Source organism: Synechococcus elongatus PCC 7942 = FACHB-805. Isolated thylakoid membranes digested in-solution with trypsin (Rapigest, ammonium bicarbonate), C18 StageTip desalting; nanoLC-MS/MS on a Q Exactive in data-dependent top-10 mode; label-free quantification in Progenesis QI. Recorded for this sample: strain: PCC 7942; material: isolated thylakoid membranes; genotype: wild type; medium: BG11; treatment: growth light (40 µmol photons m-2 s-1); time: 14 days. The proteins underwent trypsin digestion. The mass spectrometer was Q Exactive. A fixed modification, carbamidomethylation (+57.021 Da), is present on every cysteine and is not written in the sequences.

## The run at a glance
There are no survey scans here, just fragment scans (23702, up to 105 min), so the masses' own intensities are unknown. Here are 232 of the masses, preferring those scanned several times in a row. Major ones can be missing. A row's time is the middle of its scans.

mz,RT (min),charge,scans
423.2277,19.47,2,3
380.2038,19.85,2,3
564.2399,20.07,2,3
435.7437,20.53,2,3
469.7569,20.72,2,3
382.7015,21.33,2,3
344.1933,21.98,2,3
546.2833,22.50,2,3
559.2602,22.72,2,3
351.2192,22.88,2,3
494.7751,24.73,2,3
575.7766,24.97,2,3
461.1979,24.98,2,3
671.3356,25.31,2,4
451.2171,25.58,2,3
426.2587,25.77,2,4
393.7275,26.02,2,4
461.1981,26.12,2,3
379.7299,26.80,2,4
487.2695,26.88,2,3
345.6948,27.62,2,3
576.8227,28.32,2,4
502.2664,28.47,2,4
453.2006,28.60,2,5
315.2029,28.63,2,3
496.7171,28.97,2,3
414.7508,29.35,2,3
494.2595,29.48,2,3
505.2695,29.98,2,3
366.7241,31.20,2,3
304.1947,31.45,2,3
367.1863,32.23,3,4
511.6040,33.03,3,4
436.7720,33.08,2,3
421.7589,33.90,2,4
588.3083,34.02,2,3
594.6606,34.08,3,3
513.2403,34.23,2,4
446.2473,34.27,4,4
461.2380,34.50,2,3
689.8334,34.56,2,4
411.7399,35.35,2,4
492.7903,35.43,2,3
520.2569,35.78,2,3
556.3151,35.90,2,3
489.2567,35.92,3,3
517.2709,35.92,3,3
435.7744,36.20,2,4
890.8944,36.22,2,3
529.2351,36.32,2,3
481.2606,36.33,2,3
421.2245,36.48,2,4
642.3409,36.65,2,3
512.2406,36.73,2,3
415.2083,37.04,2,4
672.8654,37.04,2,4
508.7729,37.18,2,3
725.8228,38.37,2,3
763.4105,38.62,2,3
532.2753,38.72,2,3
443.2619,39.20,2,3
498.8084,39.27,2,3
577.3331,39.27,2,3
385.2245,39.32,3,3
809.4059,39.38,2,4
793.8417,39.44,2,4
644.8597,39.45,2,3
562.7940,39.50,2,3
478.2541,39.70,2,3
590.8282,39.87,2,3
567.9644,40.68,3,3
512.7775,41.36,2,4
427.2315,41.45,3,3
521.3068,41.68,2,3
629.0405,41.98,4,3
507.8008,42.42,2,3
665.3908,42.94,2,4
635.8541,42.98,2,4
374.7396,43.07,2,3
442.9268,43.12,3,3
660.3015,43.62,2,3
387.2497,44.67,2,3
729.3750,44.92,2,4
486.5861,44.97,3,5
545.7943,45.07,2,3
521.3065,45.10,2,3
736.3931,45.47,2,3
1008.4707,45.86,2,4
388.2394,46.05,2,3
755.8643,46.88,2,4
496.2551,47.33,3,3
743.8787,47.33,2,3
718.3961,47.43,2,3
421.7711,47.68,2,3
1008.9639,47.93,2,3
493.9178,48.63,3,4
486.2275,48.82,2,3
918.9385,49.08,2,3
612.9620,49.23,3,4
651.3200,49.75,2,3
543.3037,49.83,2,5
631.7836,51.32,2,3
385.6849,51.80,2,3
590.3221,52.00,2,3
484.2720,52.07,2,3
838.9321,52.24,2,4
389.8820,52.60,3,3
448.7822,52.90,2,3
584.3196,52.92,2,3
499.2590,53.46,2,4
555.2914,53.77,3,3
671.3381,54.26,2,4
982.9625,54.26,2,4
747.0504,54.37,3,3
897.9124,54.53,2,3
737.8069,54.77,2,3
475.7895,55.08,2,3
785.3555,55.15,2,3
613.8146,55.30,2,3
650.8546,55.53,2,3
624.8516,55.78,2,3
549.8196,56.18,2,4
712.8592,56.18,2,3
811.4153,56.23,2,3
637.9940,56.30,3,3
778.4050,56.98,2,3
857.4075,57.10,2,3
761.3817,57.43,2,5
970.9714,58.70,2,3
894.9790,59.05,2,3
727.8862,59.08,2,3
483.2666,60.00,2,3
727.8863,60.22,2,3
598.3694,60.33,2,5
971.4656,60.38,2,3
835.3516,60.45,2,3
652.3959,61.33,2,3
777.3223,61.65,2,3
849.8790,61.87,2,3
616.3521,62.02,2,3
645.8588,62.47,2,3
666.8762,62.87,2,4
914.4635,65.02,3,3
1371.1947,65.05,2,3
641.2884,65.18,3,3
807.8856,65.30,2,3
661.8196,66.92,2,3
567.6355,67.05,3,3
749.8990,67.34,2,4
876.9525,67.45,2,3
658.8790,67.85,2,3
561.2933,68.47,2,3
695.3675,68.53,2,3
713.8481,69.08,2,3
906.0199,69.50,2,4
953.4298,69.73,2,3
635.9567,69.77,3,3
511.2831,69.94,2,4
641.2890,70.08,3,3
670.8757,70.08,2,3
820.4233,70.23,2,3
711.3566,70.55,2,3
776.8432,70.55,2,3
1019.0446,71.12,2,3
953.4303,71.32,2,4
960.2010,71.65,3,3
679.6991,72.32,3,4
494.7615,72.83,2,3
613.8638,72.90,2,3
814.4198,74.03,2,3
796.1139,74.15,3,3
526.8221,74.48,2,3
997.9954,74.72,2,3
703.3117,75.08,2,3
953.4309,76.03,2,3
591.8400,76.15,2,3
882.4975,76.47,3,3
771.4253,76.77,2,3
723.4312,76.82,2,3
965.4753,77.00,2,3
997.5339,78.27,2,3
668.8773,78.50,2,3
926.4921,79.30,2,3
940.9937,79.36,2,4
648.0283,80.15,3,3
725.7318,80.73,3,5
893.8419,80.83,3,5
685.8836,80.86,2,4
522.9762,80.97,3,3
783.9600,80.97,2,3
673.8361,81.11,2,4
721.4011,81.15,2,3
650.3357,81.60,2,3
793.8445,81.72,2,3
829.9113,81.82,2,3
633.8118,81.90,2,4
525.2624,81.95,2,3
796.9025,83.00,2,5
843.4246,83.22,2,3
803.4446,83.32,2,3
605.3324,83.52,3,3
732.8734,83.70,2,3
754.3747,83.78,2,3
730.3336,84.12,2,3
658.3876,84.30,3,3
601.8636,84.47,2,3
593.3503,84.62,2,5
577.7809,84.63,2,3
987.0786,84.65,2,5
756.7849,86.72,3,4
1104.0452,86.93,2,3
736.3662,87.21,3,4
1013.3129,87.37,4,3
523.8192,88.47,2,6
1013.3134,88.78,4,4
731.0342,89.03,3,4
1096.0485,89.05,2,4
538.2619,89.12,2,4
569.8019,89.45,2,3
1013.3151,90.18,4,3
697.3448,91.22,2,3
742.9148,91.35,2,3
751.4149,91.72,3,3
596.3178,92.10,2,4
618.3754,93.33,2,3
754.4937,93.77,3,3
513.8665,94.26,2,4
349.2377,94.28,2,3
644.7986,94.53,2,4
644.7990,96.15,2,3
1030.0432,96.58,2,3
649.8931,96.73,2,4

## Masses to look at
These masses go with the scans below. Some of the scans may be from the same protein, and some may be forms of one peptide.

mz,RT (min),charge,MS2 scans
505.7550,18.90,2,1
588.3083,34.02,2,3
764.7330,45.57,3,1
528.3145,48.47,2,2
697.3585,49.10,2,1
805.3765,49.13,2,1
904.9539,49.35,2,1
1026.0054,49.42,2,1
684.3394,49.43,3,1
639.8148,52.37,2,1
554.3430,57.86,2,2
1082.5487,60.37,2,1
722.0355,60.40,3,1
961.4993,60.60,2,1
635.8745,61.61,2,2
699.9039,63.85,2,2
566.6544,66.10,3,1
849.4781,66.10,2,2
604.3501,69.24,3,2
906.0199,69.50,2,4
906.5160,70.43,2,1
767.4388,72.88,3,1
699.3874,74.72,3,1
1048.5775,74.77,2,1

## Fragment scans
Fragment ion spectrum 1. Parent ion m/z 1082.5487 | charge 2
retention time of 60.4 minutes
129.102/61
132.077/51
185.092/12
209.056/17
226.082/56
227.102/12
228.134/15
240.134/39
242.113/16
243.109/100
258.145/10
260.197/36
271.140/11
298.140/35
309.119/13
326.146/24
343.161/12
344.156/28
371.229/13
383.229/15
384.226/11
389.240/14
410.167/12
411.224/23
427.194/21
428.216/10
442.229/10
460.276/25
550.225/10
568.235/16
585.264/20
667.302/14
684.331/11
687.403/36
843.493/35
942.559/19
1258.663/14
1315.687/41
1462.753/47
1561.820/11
Peak assignments:
mz,ion
226.082,b_2-NH3
228.134,internal-NL
240.134,internal-EK-H2O
243.109,b_2
258.145,internal-EK
260.197,y_2
271.140,internal-GVN
326.146,b_3-H2O
344.156,b_3
371.229,y_3-H2O
384.226,internal-GVNL
389.240,y_3
427.194,b_4-H2O
428.216,internal-NLAE
460.276,y_4
585.264,b_6-H2O
684.331,b_7-H2O
687.403,y_6
843.493,y_8
942.559,y_9
1258.663,y_13
1315.687,y_14
1462.753,y_15
1561.820,y_16
Possible sequences:
1) NQTTGTVFGGGSDVGVNLAEKL	99%

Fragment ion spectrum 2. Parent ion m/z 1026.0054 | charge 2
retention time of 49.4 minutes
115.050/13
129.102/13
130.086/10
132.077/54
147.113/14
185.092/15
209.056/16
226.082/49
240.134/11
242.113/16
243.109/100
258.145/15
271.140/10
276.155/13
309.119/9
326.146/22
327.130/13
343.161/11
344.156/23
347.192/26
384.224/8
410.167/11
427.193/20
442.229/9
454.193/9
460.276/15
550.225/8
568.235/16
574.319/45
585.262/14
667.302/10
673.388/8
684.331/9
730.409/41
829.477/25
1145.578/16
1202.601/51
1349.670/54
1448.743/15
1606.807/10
Against scan 1, the neutral mass is about 113.09 Da lighter. The peaks in common include scan 1's b_2 and b_3. Shifted by that mass: scan 1's y_2 to 147.113 (y_1 here), y_3 to 276.155 (y_2 here), y_4 to 347.192 (y_3 here), y_6 to 574.319 (y_5 here), y_8 to 730.409 (y_7 here).
Peak assignments:
mz,ion
115.050,internal-GG
129.102,y_1-H2O
130.086,y_1-NH3
147.113,y_1
226.082,b_2-NH3
243.109,b_2
258.145,y_2-H2O
271.140,internal-GVN
276.155,y_2
326.146,b_3-H2O
327.130,b_3-NH3
344.156,b_3
347.192,y_3
384.224,internal-GVNL
427.193,b_4-H2O
460.276,y_4
574.319,y_5
585.262,b_6-H2O
673.388,y_6
684.331,b_7-H2O
730.409,y_7
829.477,y_8
1145.578,y_12
1202.601,y_13
1349.670,y_14
1448.743,y_15
1606.807,y_17
Possible sequences:
1) NQTTGTVFGGGSDVGVNLAEK	99%

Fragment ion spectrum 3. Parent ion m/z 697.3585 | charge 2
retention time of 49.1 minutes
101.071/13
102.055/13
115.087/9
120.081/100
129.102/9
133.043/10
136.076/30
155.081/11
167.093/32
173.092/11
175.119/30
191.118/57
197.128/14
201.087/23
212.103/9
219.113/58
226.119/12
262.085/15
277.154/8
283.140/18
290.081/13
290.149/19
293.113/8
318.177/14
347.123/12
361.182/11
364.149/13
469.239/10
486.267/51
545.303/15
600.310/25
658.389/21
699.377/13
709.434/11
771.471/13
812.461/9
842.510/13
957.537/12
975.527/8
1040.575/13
Peak assignments:
mz,ion
102.055,immonium E
120.081,immonium F
129.102,y_1-H2O
136.076,immonium Y
173.092,internal-AE-CO
191.118,a_2
201.087,internal-AE
212.103,internal-NP
219.113,b_2
277.154,internal-YL
283.140,internal-NPA
290.149,b_3
293.113,internal-EY
318.177,y_3
364.149,internal-AEY
469.239,y_5-NH3
486.267,y_5
600.310,y_6
699.377,y_7
812.461,y_8
975.527,y_9
Possible sequences:
1) AFAEYLVNPANGK	99%

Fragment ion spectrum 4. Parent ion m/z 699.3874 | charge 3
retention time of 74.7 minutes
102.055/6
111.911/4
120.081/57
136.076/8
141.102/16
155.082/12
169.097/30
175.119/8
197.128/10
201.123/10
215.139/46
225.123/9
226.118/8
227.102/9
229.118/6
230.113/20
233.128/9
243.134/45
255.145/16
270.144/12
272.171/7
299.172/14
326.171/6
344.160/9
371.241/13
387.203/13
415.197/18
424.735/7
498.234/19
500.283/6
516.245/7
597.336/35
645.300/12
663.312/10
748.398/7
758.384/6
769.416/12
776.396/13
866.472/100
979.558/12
Peak assignments:
mz,ion
102.055,a_1
120.081,immonium F
136.076,immonium Y
141.102,internal-PA-CO
155.082,internal-PG
169.097,internal-PA
175.119,y_1
197.128,internal-VP
201.123,internal-EV-CO
215.139,a_2
225.123,b_2-H2O
227.102,internal-PE
229.118,internal-EV
243.134,b_2
255.145,y_2-NH3
270.144,internal-PAT
272.171,y_2
299.172,y_5++
326.171,internal-PEV
371.241,y_3
415.197,internal-PGPY
424.735,y_8-H2O++
500.283,y_4
516.245,internal-PGPYT
597.336,y_5
663.312,internal-PGPYTF
769.416,y_7
866.472,y_8
979.558,y_9
Possible sequences:
1) ELVPGPYTFLLPATPEVPR	99%

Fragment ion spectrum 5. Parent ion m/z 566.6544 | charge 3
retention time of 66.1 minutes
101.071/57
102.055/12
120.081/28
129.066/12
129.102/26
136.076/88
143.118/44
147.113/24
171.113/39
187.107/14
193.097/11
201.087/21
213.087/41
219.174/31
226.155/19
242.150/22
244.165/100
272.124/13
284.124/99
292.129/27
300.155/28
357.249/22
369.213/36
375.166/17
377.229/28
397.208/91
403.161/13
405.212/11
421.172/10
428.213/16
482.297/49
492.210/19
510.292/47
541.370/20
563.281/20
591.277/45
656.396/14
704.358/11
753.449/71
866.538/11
Peak assignments:
mz,ion
101.071,immonium Q
102.055,immonium E
129.066,internal-AG
129.102,y_1-H2O
136.076,immonium Y
143.118,a_2
147.113,y_1
171.113,b_2
201.087,internal-AE
213.087,internal-PD
226.155,y_2-H2O
242.150,internal-IQ
244.165,y_2
272.124,internal-AEA
284.124,internal-PDA
292.129,internal-AGY
300.155,b_3
357.249,y_3
377.229,y_7++
397.208,internal-LPDA
405.212,internal-YIQ
421.172,internal-EAGY
428.213,b_5
510.292,internal-PDALL
541.370,y_5
563.281,a_6
591.277,b_6
656.396,y_6
704.358,b_7
753.449,y_7
866.538,y_8
Possible sequences:
1) VAEAGYIQLPDALLPK	99%

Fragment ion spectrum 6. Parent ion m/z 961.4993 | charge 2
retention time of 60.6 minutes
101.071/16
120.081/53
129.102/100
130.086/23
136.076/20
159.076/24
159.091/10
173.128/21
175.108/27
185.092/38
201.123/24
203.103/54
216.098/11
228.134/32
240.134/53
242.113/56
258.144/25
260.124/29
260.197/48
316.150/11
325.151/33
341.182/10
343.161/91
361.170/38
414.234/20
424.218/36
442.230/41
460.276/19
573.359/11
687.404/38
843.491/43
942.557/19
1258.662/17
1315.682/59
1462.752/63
Compared with scan 1, this peptide measures about 242.10 Da lighter. Recurring here: that scan's y_2, y_4, y_6, y_8, y_9, y_13, y_14 and y_15.
Peak assignments:
mz,ion
120.081,immonium F
159.076,internal-TG
173.128,internal-TV-CO
175.108,a_2
185.092,b_2-H2O
201.123,internal-TV
203.103,b_2
228.134,internal-NL
240.134,internal-EK-H2O
242.113,b_3-H2O
258.144,internal-EK
260.124,b_3
260.197,y_2
343.161,b_4-H2O
361.170,b_4
442.230,b_5-H2O
460.276,y_4
573.359,y_5
687.404,y_6
843.491,y_8
942.557,y_9
1258.662,y_13
1315.682,y_14
1462.752,y_15
Possible sequences:
1) TTGTVFGGGSDVGVNLAEKL	99%

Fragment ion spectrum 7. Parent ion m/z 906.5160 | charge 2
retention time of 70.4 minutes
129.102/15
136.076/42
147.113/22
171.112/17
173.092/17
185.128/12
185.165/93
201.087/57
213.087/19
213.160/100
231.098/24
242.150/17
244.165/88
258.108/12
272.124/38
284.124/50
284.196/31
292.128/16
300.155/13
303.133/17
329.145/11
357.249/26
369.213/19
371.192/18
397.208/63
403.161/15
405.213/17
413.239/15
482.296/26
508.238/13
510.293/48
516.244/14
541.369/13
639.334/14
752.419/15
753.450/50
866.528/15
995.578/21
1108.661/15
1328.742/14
Compared with scan 5, the neutral mass is about 114.08 Da heavier. Shared peaks include scan 5's y_1, y_2, y_3, y_5, y_7 and y_8.
Peak assignments:
mz,ion
129.102,y_1-H2O
136.076,immonium Y
147.113,y_1
171.112,internal-VA
173.092,internal-AE-CO
185.128,internal-AL
185.165,a_2
201.087,internal-AE
213.087,internal-PD
213.160,b_2
244.165,y_2
258.108,internal-EAG
272.124,internal-AEA
284.124,internal-PDA
284.196,b_3
292.128,internal-AGY
300.155,internal-VAE
329.145,internal-AEAG
357.249,y_3
371.192,internal-VAEA
397.208,internal-LPDA
405.213,internal-AGYI
413.239,b_4
510.293,internal-PDALL
541.369,y_5
753.450,y_7
866.528,y_8
995.578,y_9
1108.661,y_10
1328.742,y_12
Possible sequences:
1) LVAEAGYIQ(+0.98)LPDALLPK	99%

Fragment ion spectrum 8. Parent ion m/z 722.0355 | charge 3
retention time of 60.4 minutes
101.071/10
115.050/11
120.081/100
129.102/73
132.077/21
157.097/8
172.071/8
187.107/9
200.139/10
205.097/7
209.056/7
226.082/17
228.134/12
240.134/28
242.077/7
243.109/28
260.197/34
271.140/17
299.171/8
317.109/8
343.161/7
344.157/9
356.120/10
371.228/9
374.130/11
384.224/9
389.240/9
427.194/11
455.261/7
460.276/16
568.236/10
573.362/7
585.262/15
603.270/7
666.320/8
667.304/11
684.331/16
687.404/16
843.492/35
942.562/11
Same neutral mass as scan 1, at another charge and at about the same time. The peaks in common include that scan's b_2, b_3, y_2, y_3, y_4, y_6, y_8 and y_9.
Peak assignments:
mz,ion
101.071,immonium Q
115.050,internal-GG
120.081,immonium F
129.102,internal-VG-CO
157.097,internal-VG
172.071,internal-GGG
200.139,internal-NL-CO
205.097,internal-FG
226.082,b_2-NH3
228.134,internal-NL
243.109,b_2
260.197,y_2
271.140,internal-GVN
299.171,internal-NLA
317.109,internal-GGSD
344.157,b_3
371.228,y_3-H2O
384.224,internal-GVNL
389.240,y_3
427.194,b_4-H2O
460.276,y_4
573.362,y_5
585.262,b_6-H2O
603.270,b_6
684.331,b_7-H2O
687.404,y_6
843.492,y_8
942.562,y_9
Possible sequences:
1) NQTTGTVFGGGSDVGVNLAEKL	90%

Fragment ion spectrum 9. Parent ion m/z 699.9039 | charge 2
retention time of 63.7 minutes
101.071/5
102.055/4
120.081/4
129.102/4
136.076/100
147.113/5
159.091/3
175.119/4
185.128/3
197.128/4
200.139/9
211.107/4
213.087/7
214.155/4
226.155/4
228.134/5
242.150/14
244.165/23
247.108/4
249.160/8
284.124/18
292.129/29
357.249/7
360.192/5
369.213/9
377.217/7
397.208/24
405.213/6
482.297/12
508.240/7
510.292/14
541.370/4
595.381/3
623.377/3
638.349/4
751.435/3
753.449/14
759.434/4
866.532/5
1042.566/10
Against scan 5, the neutral mass is about 299.15 Da lighter. Shared peaks include scan 5's y_1, y_2, y_3, y_5, y_7 and y_8. Shifted by that mass: scan 5's b_6 to 292.129 (b_3 here), b_7 to 405.213 (b_4 here).
Peak assignments:
mz,ion
101.071,a_2
129.102,y_1-H2O
136.076,immonium Y
147.113,y_1
185.128,internal-AL
213.087,internal-PD
214.155,internal-IQ-CO
226.155,y_2-H2O
242.150,internal-IQ
244.165,y_2
284.124,internal-PDA
292.129,b_3
357.249,y_3
377.217,a_4
397.208,internal-LPDA
405.213,b_4
510.292,internal-PDALL
541.370,y_5
753.449,y_7
866.532,y_8
Possible sequences:
1) AGYIQLPDALLPK	99%

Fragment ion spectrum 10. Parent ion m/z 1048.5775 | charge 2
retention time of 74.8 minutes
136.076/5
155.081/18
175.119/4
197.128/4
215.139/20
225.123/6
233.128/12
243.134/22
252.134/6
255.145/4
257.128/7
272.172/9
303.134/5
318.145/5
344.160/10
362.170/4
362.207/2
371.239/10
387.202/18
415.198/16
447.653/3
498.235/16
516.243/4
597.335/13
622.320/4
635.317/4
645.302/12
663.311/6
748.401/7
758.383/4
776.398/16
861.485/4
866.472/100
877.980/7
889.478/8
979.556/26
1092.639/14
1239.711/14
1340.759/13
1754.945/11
The same neutral mass as scan 4, at another charge and at about the same time. The peaks in common include that scan's b_2, y_1, y_2, y_3, y_5, y_8 and y_9.
Peak assignments:
mz,ion
136.076,immonium Y
155.081,internal-PG
175.119,y_1
197.128,internal-VP
215.139,a_2
225.123,b_2-H2O
243.134,b_2
252.134,internal-PGP
255.145,y_2-NH3
272.172,y_2
318.145,internal-GPY
344.160,internal-PYT-H2O
362.170,internal-PYT
362.207,internal-TFL
371.239,y_3
415.198,internal-PGPY
516.243,internal-PGPYT
597.335,y_5
622.320,internal-PYTFL
663.311,internal-PGPYTF
866.472,y_8
877.980,y_16++
979.556,y_9
1092.639,y_10
1239.711,y_11
1340.759,y_12
1754.945,y_16
Possible sequences:
1) ELVPGPYTFLLPATPEVPR	99%

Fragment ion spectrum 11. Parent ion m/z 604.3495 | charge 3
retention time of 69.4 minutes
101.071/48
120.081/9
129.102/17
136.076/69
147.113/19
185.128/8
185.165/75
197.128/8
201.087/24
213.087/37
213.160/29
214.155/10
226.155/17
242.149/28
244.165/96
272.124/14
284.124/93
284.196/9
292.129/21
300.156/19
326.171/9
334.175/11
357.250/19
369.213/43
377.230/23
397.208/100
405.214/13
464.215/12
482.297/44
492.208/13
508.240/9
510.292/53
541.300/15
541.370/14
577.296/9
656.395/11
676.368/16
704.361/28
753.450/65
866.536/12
Compared with scan 7, this peptide measures about 0.99 Da lighter. Shared peaks include scan 7's b_2, b_3, y_1, y_2, y_3, y_5, y_7 and y_8.
Peak assignments:
mz,ion
101.071,immonium Q
129.102,y_1-H2O
136.076,immonium Y
147.113,y_1
185.128,internal-AL
185.165,a_2
201.087,internal-AE
213.087,internal-PD
213.160,b_2
214.155,internal-IQ-CO
226.155,y_2-H2O
242.149,internal-IQ
244.165,y_2
272.124,internal-AEA
284.124,internal-PDA
284.196,b_3
292.129,internal-AGY
300.156,internal-VAE
326.171,internal-LPD
334.175,internal-GYI
357.250,y_3
377.230,y_7++
397.208,internal-LPDA
405.214,internal-YIQ
510.292,internal-PDALL
541.300,b_6
541.370,y_5
656.395,y_6
676.368,a_7
704.361,b_7
753.450,y_7
866.536,y_8
Possible sequences:
1) LVAEAGYIQLPDALLPK	99%

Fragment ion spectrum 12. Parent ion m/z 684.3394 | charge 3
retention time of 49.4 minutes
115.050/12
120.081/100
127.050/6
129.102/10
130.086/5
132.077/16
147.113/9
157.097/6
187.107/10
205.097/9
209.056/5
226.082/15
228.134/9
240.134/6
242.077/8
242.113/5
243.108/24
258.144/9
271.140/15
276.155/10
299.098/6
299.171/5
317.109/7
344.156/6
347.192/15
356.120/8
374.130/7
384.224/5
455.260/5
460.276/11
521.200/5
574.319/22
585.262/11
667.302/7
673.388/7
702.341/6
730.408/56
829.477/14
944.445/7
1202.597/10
Same neutral mass as scan 2, in a different charge state and at about the same time. Shared peaks include scan 2's y_2, y_3, y_4, y_5, y_6, y_7, y_8 and y_13.
Peak assignments:
mz,ion
115.050,internal-GG
120.081,immonium F
129.102,y_1-H2O
130.086,y_1-NH3
147.113,y_1
157.097,internal-VG
205.097,internal-FG
226.082,b_2-NH3
228.134,internal-NL
243.108,b_2
258.144,y_2-H2O
271.140,internal-GVN
276.155,y_2
299.171,internal-NLA
317.109,internal-GGSD
344.156,b_3
347.192,y_3
384.224,internal-GVNL
460.276,y_4
574.319,y_5
585.262,b_6-H2O
673.388,y_6
702.341,b_7
730.408,y_7
829.477,y_8
1202.597,y_13
Possible sequences:
1) NQTTGTVFGGGSDVGVNLAEK	99%

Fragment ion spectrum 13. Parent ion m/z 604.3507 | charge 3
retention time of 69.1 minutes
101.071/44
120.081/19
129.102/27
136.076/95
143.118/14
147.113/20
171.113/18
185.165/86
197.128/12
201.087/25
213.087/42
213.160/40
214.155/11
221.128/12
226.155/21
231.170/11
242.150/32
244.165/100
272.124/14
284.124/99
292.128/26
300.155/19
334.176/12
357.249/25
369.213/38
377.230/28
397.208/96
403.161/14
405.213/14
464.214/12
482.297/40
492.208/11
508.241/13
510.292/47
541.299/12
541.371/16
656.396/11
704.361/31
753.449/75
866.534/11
The same precursor as scan 11 and at about the same time. The peaks in common include that scan's y_1, y_2, y_3, y_5, y_6, y_7, y_7++ and y_8.
Peak assignments:
mz,ion
101.071,immonium Q
129.102,y_1-H2O
136.076,immonium Y
143.118,internal-VA-CO
147.113,y_1
171.113,internal-VA
185.165,a_2
201.087,internal-AE
213.087,internal-PD
213.160,b_2
214.155,internal-IQ-CO
226.155,y_2-H2O
242.150,internal-IQ
244.165,y_2
272.124,internal-AEA
284.124,internal-PDA
292.128,internal-AGY
300.155,internal-VAE
334.176,internal-GYI
357.249,y_3
377.230,y_7++
397.208,internal-LPDA
405.213,internal-YIQ
510.292,internal-PDALL
541.299,b_6
541.371,y_5
656.396,y_6
704.361,b_7
753.449,y_7
866.534,y_8
Possible sequences:
1) LVAEAGYIQLPDALLPK	99%

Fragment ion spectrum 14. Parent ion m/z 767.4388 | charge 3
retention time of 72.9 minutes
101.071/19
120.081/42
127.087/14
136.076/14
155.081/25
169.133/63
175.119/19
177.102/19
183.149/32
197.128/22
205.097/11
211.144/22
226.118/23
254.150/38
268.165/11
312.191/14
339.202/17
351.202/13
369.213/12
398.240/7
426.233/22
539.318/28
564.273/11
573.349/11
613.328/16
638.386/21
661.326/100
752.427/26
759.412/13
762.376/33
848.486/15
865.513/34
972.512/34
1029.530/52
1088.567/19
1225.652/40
Peak assignments:
mz,ion
101.071,immonium Q
127.087,internal-GP-CO
155.081,internal-GP
169.133,internal-PV-CO
175.119,y_1
183.149,internal-LP-CO
197.128,internal-PV
211.144,internal-LP
226.118,internal-PQ
254.150,internal-PVG
268.165,internal-GPL
312.191,internal-PLT
339.202,internal-PQL
351.202,internal-PVGP
369.213,internal-GPLT
398.240,a_4
426.233,b_4
539.318,b_5
564.273,y_5
613.328,y_12++
638.386,b_6
661.326,y_6
752.427,b_7
762.376,y_7
848.486,b_8-NH3
865.513,b_8
972.512,y_9
1029.530,y_10
1225.652,y_12
Possible sequences:
1) SPQLLVNLPIPVGPLTPSSNTR	99%

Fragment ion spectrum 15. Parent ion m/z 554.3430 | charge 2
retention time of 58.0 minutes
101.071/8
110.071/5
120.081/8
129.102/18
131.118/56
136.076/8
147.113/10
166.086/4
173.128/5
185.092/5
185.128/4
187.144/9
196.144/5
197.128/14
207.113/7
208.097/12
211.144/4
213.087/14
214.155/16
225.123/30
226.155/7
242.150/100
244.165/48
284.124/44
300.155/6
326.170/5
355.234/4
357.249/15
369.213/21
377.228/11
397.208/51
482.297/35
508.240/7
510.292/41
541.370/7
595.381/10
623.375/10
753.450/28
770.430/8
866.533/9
Relative to scan 9, the neutral mass is about 291.12 Da lighter. Recurring here: that scan's y_1, y_2, y_3, y_5, y_7 and y_8.
Peak assignments:
mz,ion
101.071,immonium Q
129.102,y_1-H2O
147.113,y_1
214.155,a_2
225.123,b_2-NH3
226.155,y_2-H2O
242.150,b_2
244.165,y_2
284.124,internal-PDA
300.155,internal-DAL
326.170,internal-LPD
355.234,b_3
357.249,y_3
377.228,y_7++
397.208,internal-LPDA
510.292,internal-PDALL
541.370,y_5
753.450,y_7
866.533,y_8
Possible sequences:
1) IQLPDALLPK	99%

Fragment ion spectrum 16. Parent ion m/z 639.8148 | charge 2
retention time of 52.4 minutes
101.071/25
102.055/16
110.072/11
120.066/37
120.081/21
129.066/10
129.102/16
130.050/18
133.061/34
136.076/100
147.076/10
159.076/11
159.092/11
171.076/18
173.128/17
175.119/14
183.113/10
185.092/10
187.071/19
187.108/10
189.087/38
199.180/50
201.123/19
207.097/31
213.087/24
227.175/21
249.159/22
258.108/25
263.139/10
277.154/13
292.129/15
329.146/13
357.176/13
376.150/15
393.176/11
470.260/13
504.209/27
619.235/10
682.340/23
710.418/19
Peak assignments:
mz,ion
101.071,immonium Q
102.055,y_1-H2O
120.066,y_1
136.076,immonium Y
189.087,y_2-H2O
199.180,a_2
207.097,y_2
227.175,b_2
357.176,internal-LGAD
376.150,internal-PDY
470.260,b_5
504.209,internal-PDYQ
682.340,b_7
Possible sequences:
1) ILGADPDYQVST	85%

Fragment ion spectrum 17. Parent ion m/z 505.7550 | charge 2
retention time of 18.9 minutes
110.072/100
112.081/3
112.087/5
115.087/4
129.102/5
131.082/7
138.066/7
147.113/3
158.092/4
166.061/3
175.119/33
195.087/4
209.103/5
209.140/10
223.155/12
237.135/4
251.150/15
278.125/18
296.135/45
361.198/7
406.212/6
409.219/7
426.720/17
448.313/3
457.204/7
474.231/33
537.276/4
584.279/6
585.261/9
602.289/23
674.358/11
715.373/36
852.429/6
Peak assignments:
mz,ion
110.072,immonium H
112.087,immonium R-NH3
131.082,a_2
158.092,y_1-NH3
175.119,y_1
209.103,internal-AH
223.155,internal-HL-CO
251.150,internal-HL
278.125,b_3-H2O
296.135,b_3
409.219,b_4
426.720,y_7++
457.204,y_4-NH3
474.231,y_4
537.276,b_5
584.279,y_5-H2O
585.261,y_5-NH3
602.289,y_5
715.373,y_6
852.429,y_7
Possible sequences:
1) SAHLQPSDR	99%

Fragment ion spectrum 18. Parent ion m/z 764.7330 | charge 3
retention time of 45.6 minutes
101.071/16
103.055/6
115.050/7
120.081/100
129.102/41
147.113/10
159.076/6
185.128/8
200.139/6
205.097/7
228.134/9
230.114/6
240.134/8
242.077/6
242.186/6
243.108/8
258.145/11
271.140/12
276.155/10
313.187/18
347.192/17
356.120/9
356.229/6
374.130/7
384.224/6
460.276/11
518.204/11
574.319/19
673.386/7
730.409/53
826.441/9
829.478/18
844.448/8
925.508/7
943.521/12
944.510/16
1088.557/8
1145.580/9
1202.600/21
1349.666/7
Relative to scan 12, the neutral mass is about 241.18 Da heavier. Shared peaks include that scan's y_2, y_3, y_4, y_5, y_6, y_7, y_8 and y_13. Shifted by that mass: scan 12's b_7 to 943.521 (b_9 here).
Peak assignments:
mz,ion
101.071,immonium Q
115.050,internal-GG
120.081,immonium F
129.102,y_1-H2O
147.113,y_1
159.076,internal-TG
185.128,internal-LA
200.139,internal-NL-CO
205.097,internal-FG
228.134,internal-NL
230.114,internal-QT
242.186,b_2
243.108,internal-NQ
258.145,y_2-H2O
271.140,internal-GVN
276.155,y_2
347.192,y_3
356.229,b_3
384.224,internal-GVNL
460.276,y_4
574.319,y_5
673.386,y_6
730.409,y_7
826.441,b_8-H2O
829.478,y_8
844.448,b_8
925.508,b_9-H2O
943.521,b_9
944.510,y_9
1088.557,y_11
1145.580,y_12
1202.600,y_13
1349.666,y_14
Possible sequences:
1) LKNQTTGTVFGGGSDVGVNLAEK	99%

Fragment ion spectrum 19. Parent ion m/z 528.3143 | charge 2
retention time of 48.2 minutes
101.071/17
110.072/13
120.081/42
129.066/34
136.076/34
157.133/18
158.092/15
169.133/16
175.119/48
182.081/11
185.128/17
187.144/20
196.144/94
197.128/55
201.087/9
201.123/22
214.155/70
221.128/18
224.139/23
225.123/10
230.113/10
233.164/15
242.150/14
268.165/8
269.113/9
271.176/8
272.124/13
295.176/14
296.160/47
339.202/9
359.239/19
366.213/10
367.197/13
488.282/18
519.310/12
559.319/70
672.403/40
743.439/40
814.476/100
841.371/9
Peak assignments:
mz,ion
101.071,a_1
157.133,internal-IA-CO
158.092,y_1-NH3
175.119,y_1
185.128,internal-IA
201.087,internal-AE
214.155,a_2
224.139,b_2-H2O
225.123,b_2-NH3
242.150,b_2
271.176,y_2-NH3
272.124,internal-AEA
295.176,b_3-H2O
296.160,b_3-NH3
359.239,y_3
366.213,b_4-H2O
367.197,b_4-NH3
488.282,y_4
519.310,p-H2O++
559.319,y_5
672.403,y_6
743.439,y_7
814.476,y_8
Possible sequences:
1) QIAAIAEALR	99%

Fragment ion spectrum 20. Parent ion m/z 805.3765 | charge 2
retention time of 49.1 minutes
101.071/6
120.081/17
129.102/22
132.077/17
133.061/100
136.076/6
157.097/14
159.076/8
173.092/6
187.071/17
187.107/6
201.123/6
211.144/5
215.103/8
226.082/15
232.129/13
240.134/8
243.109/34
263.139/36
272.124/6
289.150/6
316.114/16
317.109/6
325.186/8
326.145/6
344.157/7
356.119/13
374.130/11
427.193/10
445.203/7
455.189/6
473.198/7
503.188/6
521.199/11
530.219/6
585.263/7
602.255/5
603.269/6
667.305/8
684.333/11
Against scan 2, the neutral mass is about 441.26 Da lighter. Recurring here: scan 2's b_2 and b_3. Moved by the same mass: that scan's y_5 to 133.061 (y_1 here), y_6 to 232.129 (y_2 here), y_7 to 289.150 (y_3 here).
Peak assignments:
mz,ion
101.071,immonium Q
120.081,immonium F
129.102,internal-VG-CO
133.061,y_1
157.097,internal-VG
159.076,internal-TG
201.123,internal-TV
215.103,y_2-NH3
226.082,b_2-NH3
232.129,y_2
243.109,b_2
272.124,y_3-NH3
289.150,y_3
317.109,internal-GGSD
326.145,b_3-H2O
344.157,b_3
427.193,b_4-H2O
445.203,b_4
585.263,b_6-H2O
603.269,b_6
684.333,b_7-H2O
Possible sequences:
1) NQTTGTVFGGGSDVGVN	90%

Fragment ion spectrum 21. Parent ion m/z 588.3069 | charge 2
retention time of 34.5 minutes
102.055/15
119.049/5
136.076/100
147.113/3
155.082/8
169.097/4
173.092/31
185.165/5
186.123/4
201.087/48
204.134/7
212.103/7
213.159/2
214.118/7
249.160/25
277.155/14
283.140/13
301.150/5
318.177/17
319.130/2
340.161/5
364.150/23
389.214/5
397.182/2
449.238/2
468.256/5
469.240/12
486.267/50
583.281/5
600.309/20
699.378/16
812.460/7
Relative to scan 3, this peptide measures about 218.10 Da lighter. Shared peaks include that scan's y_3, y_5, y_6, y_7 and y_8.
Peak assignments:
mz,ion
102.055,immonium E
136.076,immonium Y
147.113,y_1
169.097,internal-PA
173.092,a_2
185.165,internal-LV-CO
186.123,y_2-H2O
201.087,b_2
204.134,y_2
212.103,internal-NP
213.159,internal-LV
214.118,internal-VN
249.160,internal-YL-CO
277.155,internal-YL
283.140,internal-NPA
301.150,y_3-NH3
318.177,y_3
340.161,internal-PANG
364.150,b_3
389.214,y_4
397.182,internal-NPAN
469.240,y_5-NH3
486.267,y_5
583.281,y_6-NH3
600.309,y_6
699.378,y_7
812.460,y_8
Possible sequences:
1) AEYLVNPANGK	99%

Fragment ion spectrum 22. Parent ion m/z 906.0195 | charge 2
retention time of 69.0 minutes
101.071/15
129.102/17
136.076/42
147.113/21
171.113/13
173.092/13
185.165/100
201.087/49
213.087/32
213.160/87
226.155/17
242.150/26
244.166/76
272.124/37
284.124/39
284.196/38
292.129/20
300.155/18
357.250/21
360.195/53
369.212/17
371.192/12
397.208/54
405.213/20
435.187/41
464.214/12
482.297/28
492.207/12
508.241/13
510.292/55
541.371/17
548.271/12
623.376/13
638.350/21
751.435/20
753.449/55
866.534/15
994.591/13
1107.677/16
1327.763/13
Same neutral mass as scan 11, in a different charge state and at about the same time. The peaks in common include that scan's b_2, b_3, y_1, y_2, y_3, y_5, y_7 and y_8.
Peak assignments:
mz,ion
101.071,immonium Q
129.102,y_1-H2O
136.076,immonium Y
147.113,y_1
171.113,internal-VA
173.092,internal-AE-CO
185.165,a_2
201.087,internal-AE
213.087,internal-PD
213.160,b_2
226.155,y_2-H2O
242.150,internal-IQ
244.166,y_2
272.124,internal-AEA
284.124,internal-PDA
284.196,b_3
292.129,internal-AGY
300.155,internal-VAE
357.250,y_3
371.192,internal-VAEA
397.208,internal-LPDA
405.213,internal-YIQ
510.292,internal-PDALL
541.371,y_5
753.449,y_7
866.534,y_8
994.591,y_9
1107.677,y_10
1327.763,y_12
Possible sequences:
1) LVAEAGYIQLPDALLPK	99%

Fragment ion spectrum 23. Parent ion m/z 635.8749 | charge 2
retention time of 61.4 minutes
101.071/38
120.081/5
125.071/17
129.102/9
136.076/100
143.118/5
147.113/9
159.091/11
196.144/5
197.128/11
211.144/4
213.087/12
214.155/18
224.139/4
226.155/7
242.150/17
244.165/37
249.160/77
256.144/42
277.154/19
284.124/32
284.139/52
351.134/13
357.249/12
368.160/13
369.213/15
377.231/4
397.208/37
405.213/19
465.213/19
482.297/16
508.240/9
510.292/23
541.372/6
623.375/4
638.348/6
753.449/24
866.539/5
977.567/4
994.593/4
Compared with scan 9, this peptide measures about 128.06 Da lighter. Shared peaks include scan 9's y_1, y_2, y_3, y_5, y_7 and y_8. Moved by the same mass: that scan's b_4 to 277.154 (b_2 here).
Peak assignments:
mz,ion
101.071,immonium Q
129.102,y_1-H2O
136.076,immonium Y
147.113,y_1
211.144,internal-LP
213.087,internal-PD
214.155,internal-IQ-CO
226.155,y_2-H2O
242.150,internal-IQ
244.165,y_2
249.160,a_2
277.154,b_2
284.124,internal-PDA
357.249,y_3
377.231,y_7++
397.208,internal-LPDA
405.213,b_3
510.292,internal-PDALL
541.372,y_5
753.449,y_7
866.539,y_8
977.567,y_9-NH3
994.593,y_9
Possible sequences:
1) YIQLPDALLPK	99%

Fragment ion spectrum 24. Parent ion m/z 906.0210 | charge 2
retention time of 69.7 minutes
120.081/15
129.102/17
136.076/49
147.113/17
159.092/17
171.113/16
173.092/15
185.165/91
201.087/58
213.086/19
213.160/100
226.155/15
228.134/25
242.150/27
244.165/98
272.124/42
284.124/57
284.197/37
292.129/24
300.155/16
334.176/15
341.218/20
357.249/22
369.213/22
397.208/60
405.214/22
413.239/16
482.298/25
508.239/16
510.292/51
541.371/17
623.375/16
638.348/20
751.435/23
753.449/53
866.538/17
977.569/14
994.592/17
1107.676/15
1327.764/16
The same neutral mass as scan 11, in a different charge state and at about the same time. Shared peaks include scan 11's b_2, b_3, y_1, y_2, y_3, y_5, y_7 and y_8.
Peak assignments:
mz,ion
129.102,y_1-H2O
136.076,immonium Y
147.113,y_1
171.113,internal-VA
173.092,internal-AE-CO
185.165,a_2
201.087,internal-AE
213.086,internal-PD
213.160,b_2
226.155,y_2-H2O
242.150,internal-IQ
244.165,y_2
272.124,internal-AEA
284.124,internal-PDA
284.197,b_3
292.129,internal-AGY
300.155,internal-VAE
334.176,internal-GYI
357.249,y_3
397.208,internal-LPDA
405.214,internal-YIQ
413.239,b_4
510.292,internal-PDALL
541.371,y_5
753.449,y_7
866.538,y_8
977.569,y_9-NH3
994.592,y_9
1107.676,y_10
1327.764,y_12
Possible sequences:
1) LVAEAGYIQLPDALLPK	99%

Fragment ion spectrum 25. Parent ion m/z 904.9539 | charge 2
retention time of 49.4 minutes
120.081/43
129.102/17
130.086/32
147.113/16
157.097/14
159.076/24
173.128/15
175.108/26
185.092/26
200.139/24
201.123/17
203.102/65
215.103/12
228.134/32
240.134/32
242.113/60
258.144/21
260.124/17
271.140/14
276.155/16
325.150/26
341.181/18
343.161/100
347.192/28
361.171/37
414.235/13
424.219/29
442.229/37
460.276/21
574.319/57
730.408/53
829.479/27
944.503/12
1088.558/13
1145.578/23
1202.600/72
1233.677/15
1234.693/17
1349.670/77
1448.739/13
Against scan 6, this peptide measures about 113.09 Da lighter. Shared peaks include scan 6's b_2, b_3 and b_4. Shifted by that mass: scan 6's y_4 to 347.192 (y_3 here), y_5 to 460.276 (y_4 here), y_6 to 574.319 (y_5 here), y_8 to 730.408 (y_7 here), y_9 to 829.479 (y_8 here).
Peak assignments:
mz,ion
120.081,immonium F
129.102,y_1-H2O
130.086,y_1-NH3
147.113,y_1
157.097,internal-VG
159.076,internal-TG
173.128,internal-TV-CO
175.108,a_2
185.092,b_2-H2O
200.139,internal-NL-CO
201.123,internal-TV
203.102,b_2
215.103,internal-DV
228.134,internal-NL
242.113,b_3-H2O
258.144,y_2-H2O
260.124,b_3
271.140,internal-GVN
276.155,y_2
343.161,b_4-H2O
347.192,y_3
361.171,b_4
442.229,b_5-H2O
460.276,y_4
574.319,y_5
730.408,y_7
829.479,y_8
944.503,y_9
1088.558,y_11
1145.578,y_12
1202.600,y_13
1349.670,y_14
1448.739,y_15
Possible sequences:
1) TTGTVFGGGSDVGVNLAEK	99%

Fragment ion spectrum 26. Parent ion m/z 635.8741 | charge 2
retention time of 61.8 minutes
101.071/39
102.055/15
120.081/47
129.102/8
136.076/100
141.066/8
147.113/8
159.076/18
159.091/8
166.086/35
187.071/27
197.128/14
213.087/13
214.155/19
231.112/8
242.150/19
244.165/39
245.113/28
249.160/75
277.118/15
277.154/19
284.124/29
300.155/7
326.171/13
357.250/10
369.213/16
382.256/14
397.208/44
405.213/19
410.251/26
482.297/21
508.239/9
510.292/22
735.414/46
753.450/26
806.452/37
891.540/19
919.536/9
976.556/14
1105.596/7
The same precursor as scan 23 and at about the same time. The peaks in common include scan 23's b_2, b_3, y_1, y_2, y_3 and y_7.
Peak assignments:
mz,ion
101.071,immonium Q
129.102,y_1-H2O
136.076,immonium Y
147.113,y_1
244.165,y_2
249.160,a_2
277.154,b_2
284.124,internal-PDA
300.155,internal-DAL
326.171,internal-LPD
357.250,y_3
397.208,internal-LPDA
405.213,b_3
510.292,internal-PDALL
753.450,y_7
Possible sequences:
1) YIQLPDALLPK	99%

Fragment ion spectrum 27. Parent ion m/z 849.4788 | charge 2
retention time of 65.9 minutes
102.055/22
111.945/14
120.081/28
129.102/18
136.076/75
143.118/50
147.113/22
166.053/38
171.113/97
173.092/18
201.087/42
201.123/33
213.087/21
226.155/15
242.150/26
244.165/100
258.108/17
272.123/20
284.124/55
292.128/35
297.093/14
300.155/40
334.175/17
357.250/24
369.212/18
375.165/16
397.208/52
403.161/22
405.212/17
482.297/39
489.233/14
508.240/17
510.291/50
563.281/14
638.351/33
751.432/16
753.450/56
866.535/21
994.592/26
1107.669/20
The same neutral mass as scan 5, at another charge and at about the same time. Shared peaks include scan 5's b_2, b_3, y_1, y_2, y_3, y_7 and y_8.
Peak assignments:
mz,ion
102.055,immonium E
129.102,y_1-H2O
136.076,immonium Y
143.118,a_2
147.113,y_1
171.113,b_2
173.092,internal-AE-CO
201.087,internal-AE
213.087,internal-PD
226.155,y_2-H2O
242.150,internal-IQ
244.165,y_2
258.108,internal-EAG
272.123,internal-AEA
284.124,internal-PDA
292.128,internal-AGY
300.155,b_3
334.175,internal-GYI
357.250,y_3
397.208,internal-LPDA
405.212,internal-YIQ
510.291,internal-PDALL
753.450,y_7
866.535,y_8
994.592,y_9
1107.669,y_10
Possible sequences:
1) VAEAGYIQLPDALLPK	99%

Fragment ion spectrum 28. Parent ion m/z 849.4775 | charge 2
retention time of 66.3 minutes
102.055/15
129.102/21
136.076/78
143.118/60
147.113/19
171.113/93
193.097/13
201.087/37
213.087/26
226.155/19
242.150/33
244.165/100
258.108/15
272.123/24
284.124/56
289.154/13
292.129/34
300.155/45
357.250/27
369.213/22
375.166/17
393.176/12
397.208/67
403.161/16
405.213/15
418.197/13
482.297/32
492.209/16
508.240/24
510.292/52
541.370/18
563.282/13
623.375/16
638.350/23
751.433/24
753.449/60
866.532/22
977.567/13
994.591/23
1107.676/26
The same neutral mass as scan 5, in a different charge state and at about the same time. The peaks in common include that scan's b_2, b_3, y_1, y_2, y_3, y_5, y_7 and y_8.
Peak assignments:
mz,ion
102.055,immonium E
129.102,y_1-H2O
136.076,immonium Y
143.118,a_2
147.113,y_1
171.113,b_2
201.087,internal-AE
213.087,internal-PD
226.155,y_2-H2O
242.150,internal-IQ
244.165,y_2
258.108,internal-EAG
272.123,internal-AEA
284.124,internal-PDA
292.129,internal-AGY
300.155,b_3
357.250,y_3
397.208,internal-LPDA
405.213,internal-YIQ
510.292,internal-PDALL
541.370,y_5
753.449,y_7
866.532,y_8
977.567,y_9-NH3
994.591,y_9
1107.676,y_10
Possible sequences:
1) VAEAGYIQLPDALLPK	99%

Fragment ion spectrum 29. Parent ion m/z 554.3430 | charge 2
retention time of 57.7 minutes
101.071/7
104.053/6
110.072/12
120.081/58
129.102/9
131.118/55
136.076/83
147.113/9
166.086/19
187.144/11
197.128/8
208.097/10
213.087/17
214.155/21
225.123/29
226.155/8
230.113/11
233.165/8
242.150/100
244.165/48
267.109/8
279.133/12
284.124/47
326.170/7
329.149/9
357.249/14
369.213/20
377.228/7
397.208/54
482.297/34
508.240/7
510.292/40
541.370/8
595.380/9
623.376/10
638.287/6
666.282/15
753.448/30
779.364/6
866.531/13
Same precursor as scan 15 and at about the same time. Recurring here: scan 15's b_2, y_1, y_2, y_3, y_5, y_7, y_7++ and y_8.
Peak assignments:
mz,ion
101.071,immonium Q
129.102,y_1-H2O
147.113,y_1
214.155,a_2
225.123,b_2-NH3
226.155,y_2-H2O
242.150,b_2
244.165,y_2
284.124,internal-PDA
326.170,internal-LPD
357.249,y_3
377.228,y_7++
397.208,internal-LPDA
510.292,internal-PDALL
541.370,y_5
753.448,y_7
866.531,y_8
Possible sequences:
1) IQLPDALLPK	99%

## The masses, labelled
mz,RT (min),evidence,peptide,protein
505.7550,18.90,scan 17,SAHLQPSDR,Translation factor SUA5 (Q31KN9)
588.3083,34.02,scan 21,AEYLVNPANGK,Phosphate-binding protein (Q31KE5)
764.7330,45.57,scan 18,LKNQTTGTVFGGGSDVGVNLAEK,Phosphate-binding protein (Q31KE5)
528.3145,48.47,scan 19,QIAAIAEALR,Translation factor SUA5 (Q31KN9)
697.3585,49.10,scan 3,AFAEYLVNPANGK,Phosphate-binding protein (Q31KE5)
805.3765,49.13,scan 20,NQTTGTVFGGGSDVGVN,Phosphate-binding protein (Q31KE5)
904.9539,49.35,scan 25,TTGTVFGGGSDVGVNLAEK,Phosphate-binding protein (Q31KE5)
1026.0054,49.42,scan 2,NQTTGTVFGGGSDVGVNLAEK,Phosphate-binding protein (Q31KE5)
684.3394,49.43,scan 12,NQTTGTVFGGGSDVGVNLAEK,Phosphate-binding protein (Q31KE5)
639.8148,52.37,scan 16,ILGADPDYQVST,Translation factor SUA5 (Q31KN9)
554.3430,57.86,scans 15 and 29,IQLPDALLPK,Phosphate-binding protein (Q31KE5)
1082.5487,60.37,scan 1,NQTTGTVFGGGSDVGVNLAEKL,Phosphate-binding protein (Q31KE5)
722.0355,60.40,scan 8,NQTTGTVFGGGSDVGVNLAEKL,Phosphate-binding protein (Q31KE5)
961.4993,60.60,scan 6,TTGTVFGGGSDVGVNLAEKL,Phosphate-binding protein (Q31KE5)
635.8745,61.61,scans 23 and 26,YIQLPDALLPK,Phosphate-binding protein (Q31KE5)
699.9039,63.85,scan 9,AGYIQLPDALLPK,Phosphate-binding protein (Q31KE5)
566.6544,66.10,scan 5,VAEAGYIQLPDALLPK,Phosphate-binding protein (Q31KE5)
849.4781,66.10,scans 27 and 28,VAEAGYIQLPDALLPK,Phosphate-binding protein (Q31KE5)
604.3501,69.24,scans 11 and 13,LVAEAGYIQLPDALLPK,Phosphate-binding protein (Q31KE5)
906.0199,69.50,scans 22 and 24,LVAEAGYIQLPDALLPK,Phosphate-binding protein (Q31KE5)
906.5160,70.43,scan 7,LVAEAGYIQ(+0.98)LPDALLPK,Phosphate-binding protein (Q31KE5)
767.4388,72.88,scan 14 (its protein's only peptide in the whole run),SPQLLVNLPIPVGPLTPSSNTR,DUF3370 domain-containing protein (Q31N57) (rests on one peptide)
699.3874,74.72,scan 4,ELVPGPYTFLLPATPEVPR,Translation factor SUA5 (Q31KN9)
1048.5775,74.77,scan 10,ELVPGPYTFLLPATPEVPR,Translation factor SUA5 (Q31KN9)

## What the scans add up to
- Scans 1, 2, 3, 5, 6, 7, 8, 9, 11, 12, 13, 15, 18, 20, 21, 22, 23, 24, 25, 26, 27, 28 and 29: 13 peptides of Phosphate-binding protein (Synpcc7942_2444, Q31KE5). These scans cover residues 280-309 and 314-337 of its 337 residues.
- Scans 4, 10, 16, 17 and 19: 4 peptides of Translation factor SUA5 (Synpcc7942_2350, Q31KN9). These scans cover residues 16-25, 91-109, 144-152 and 192-203 of its 233 residues.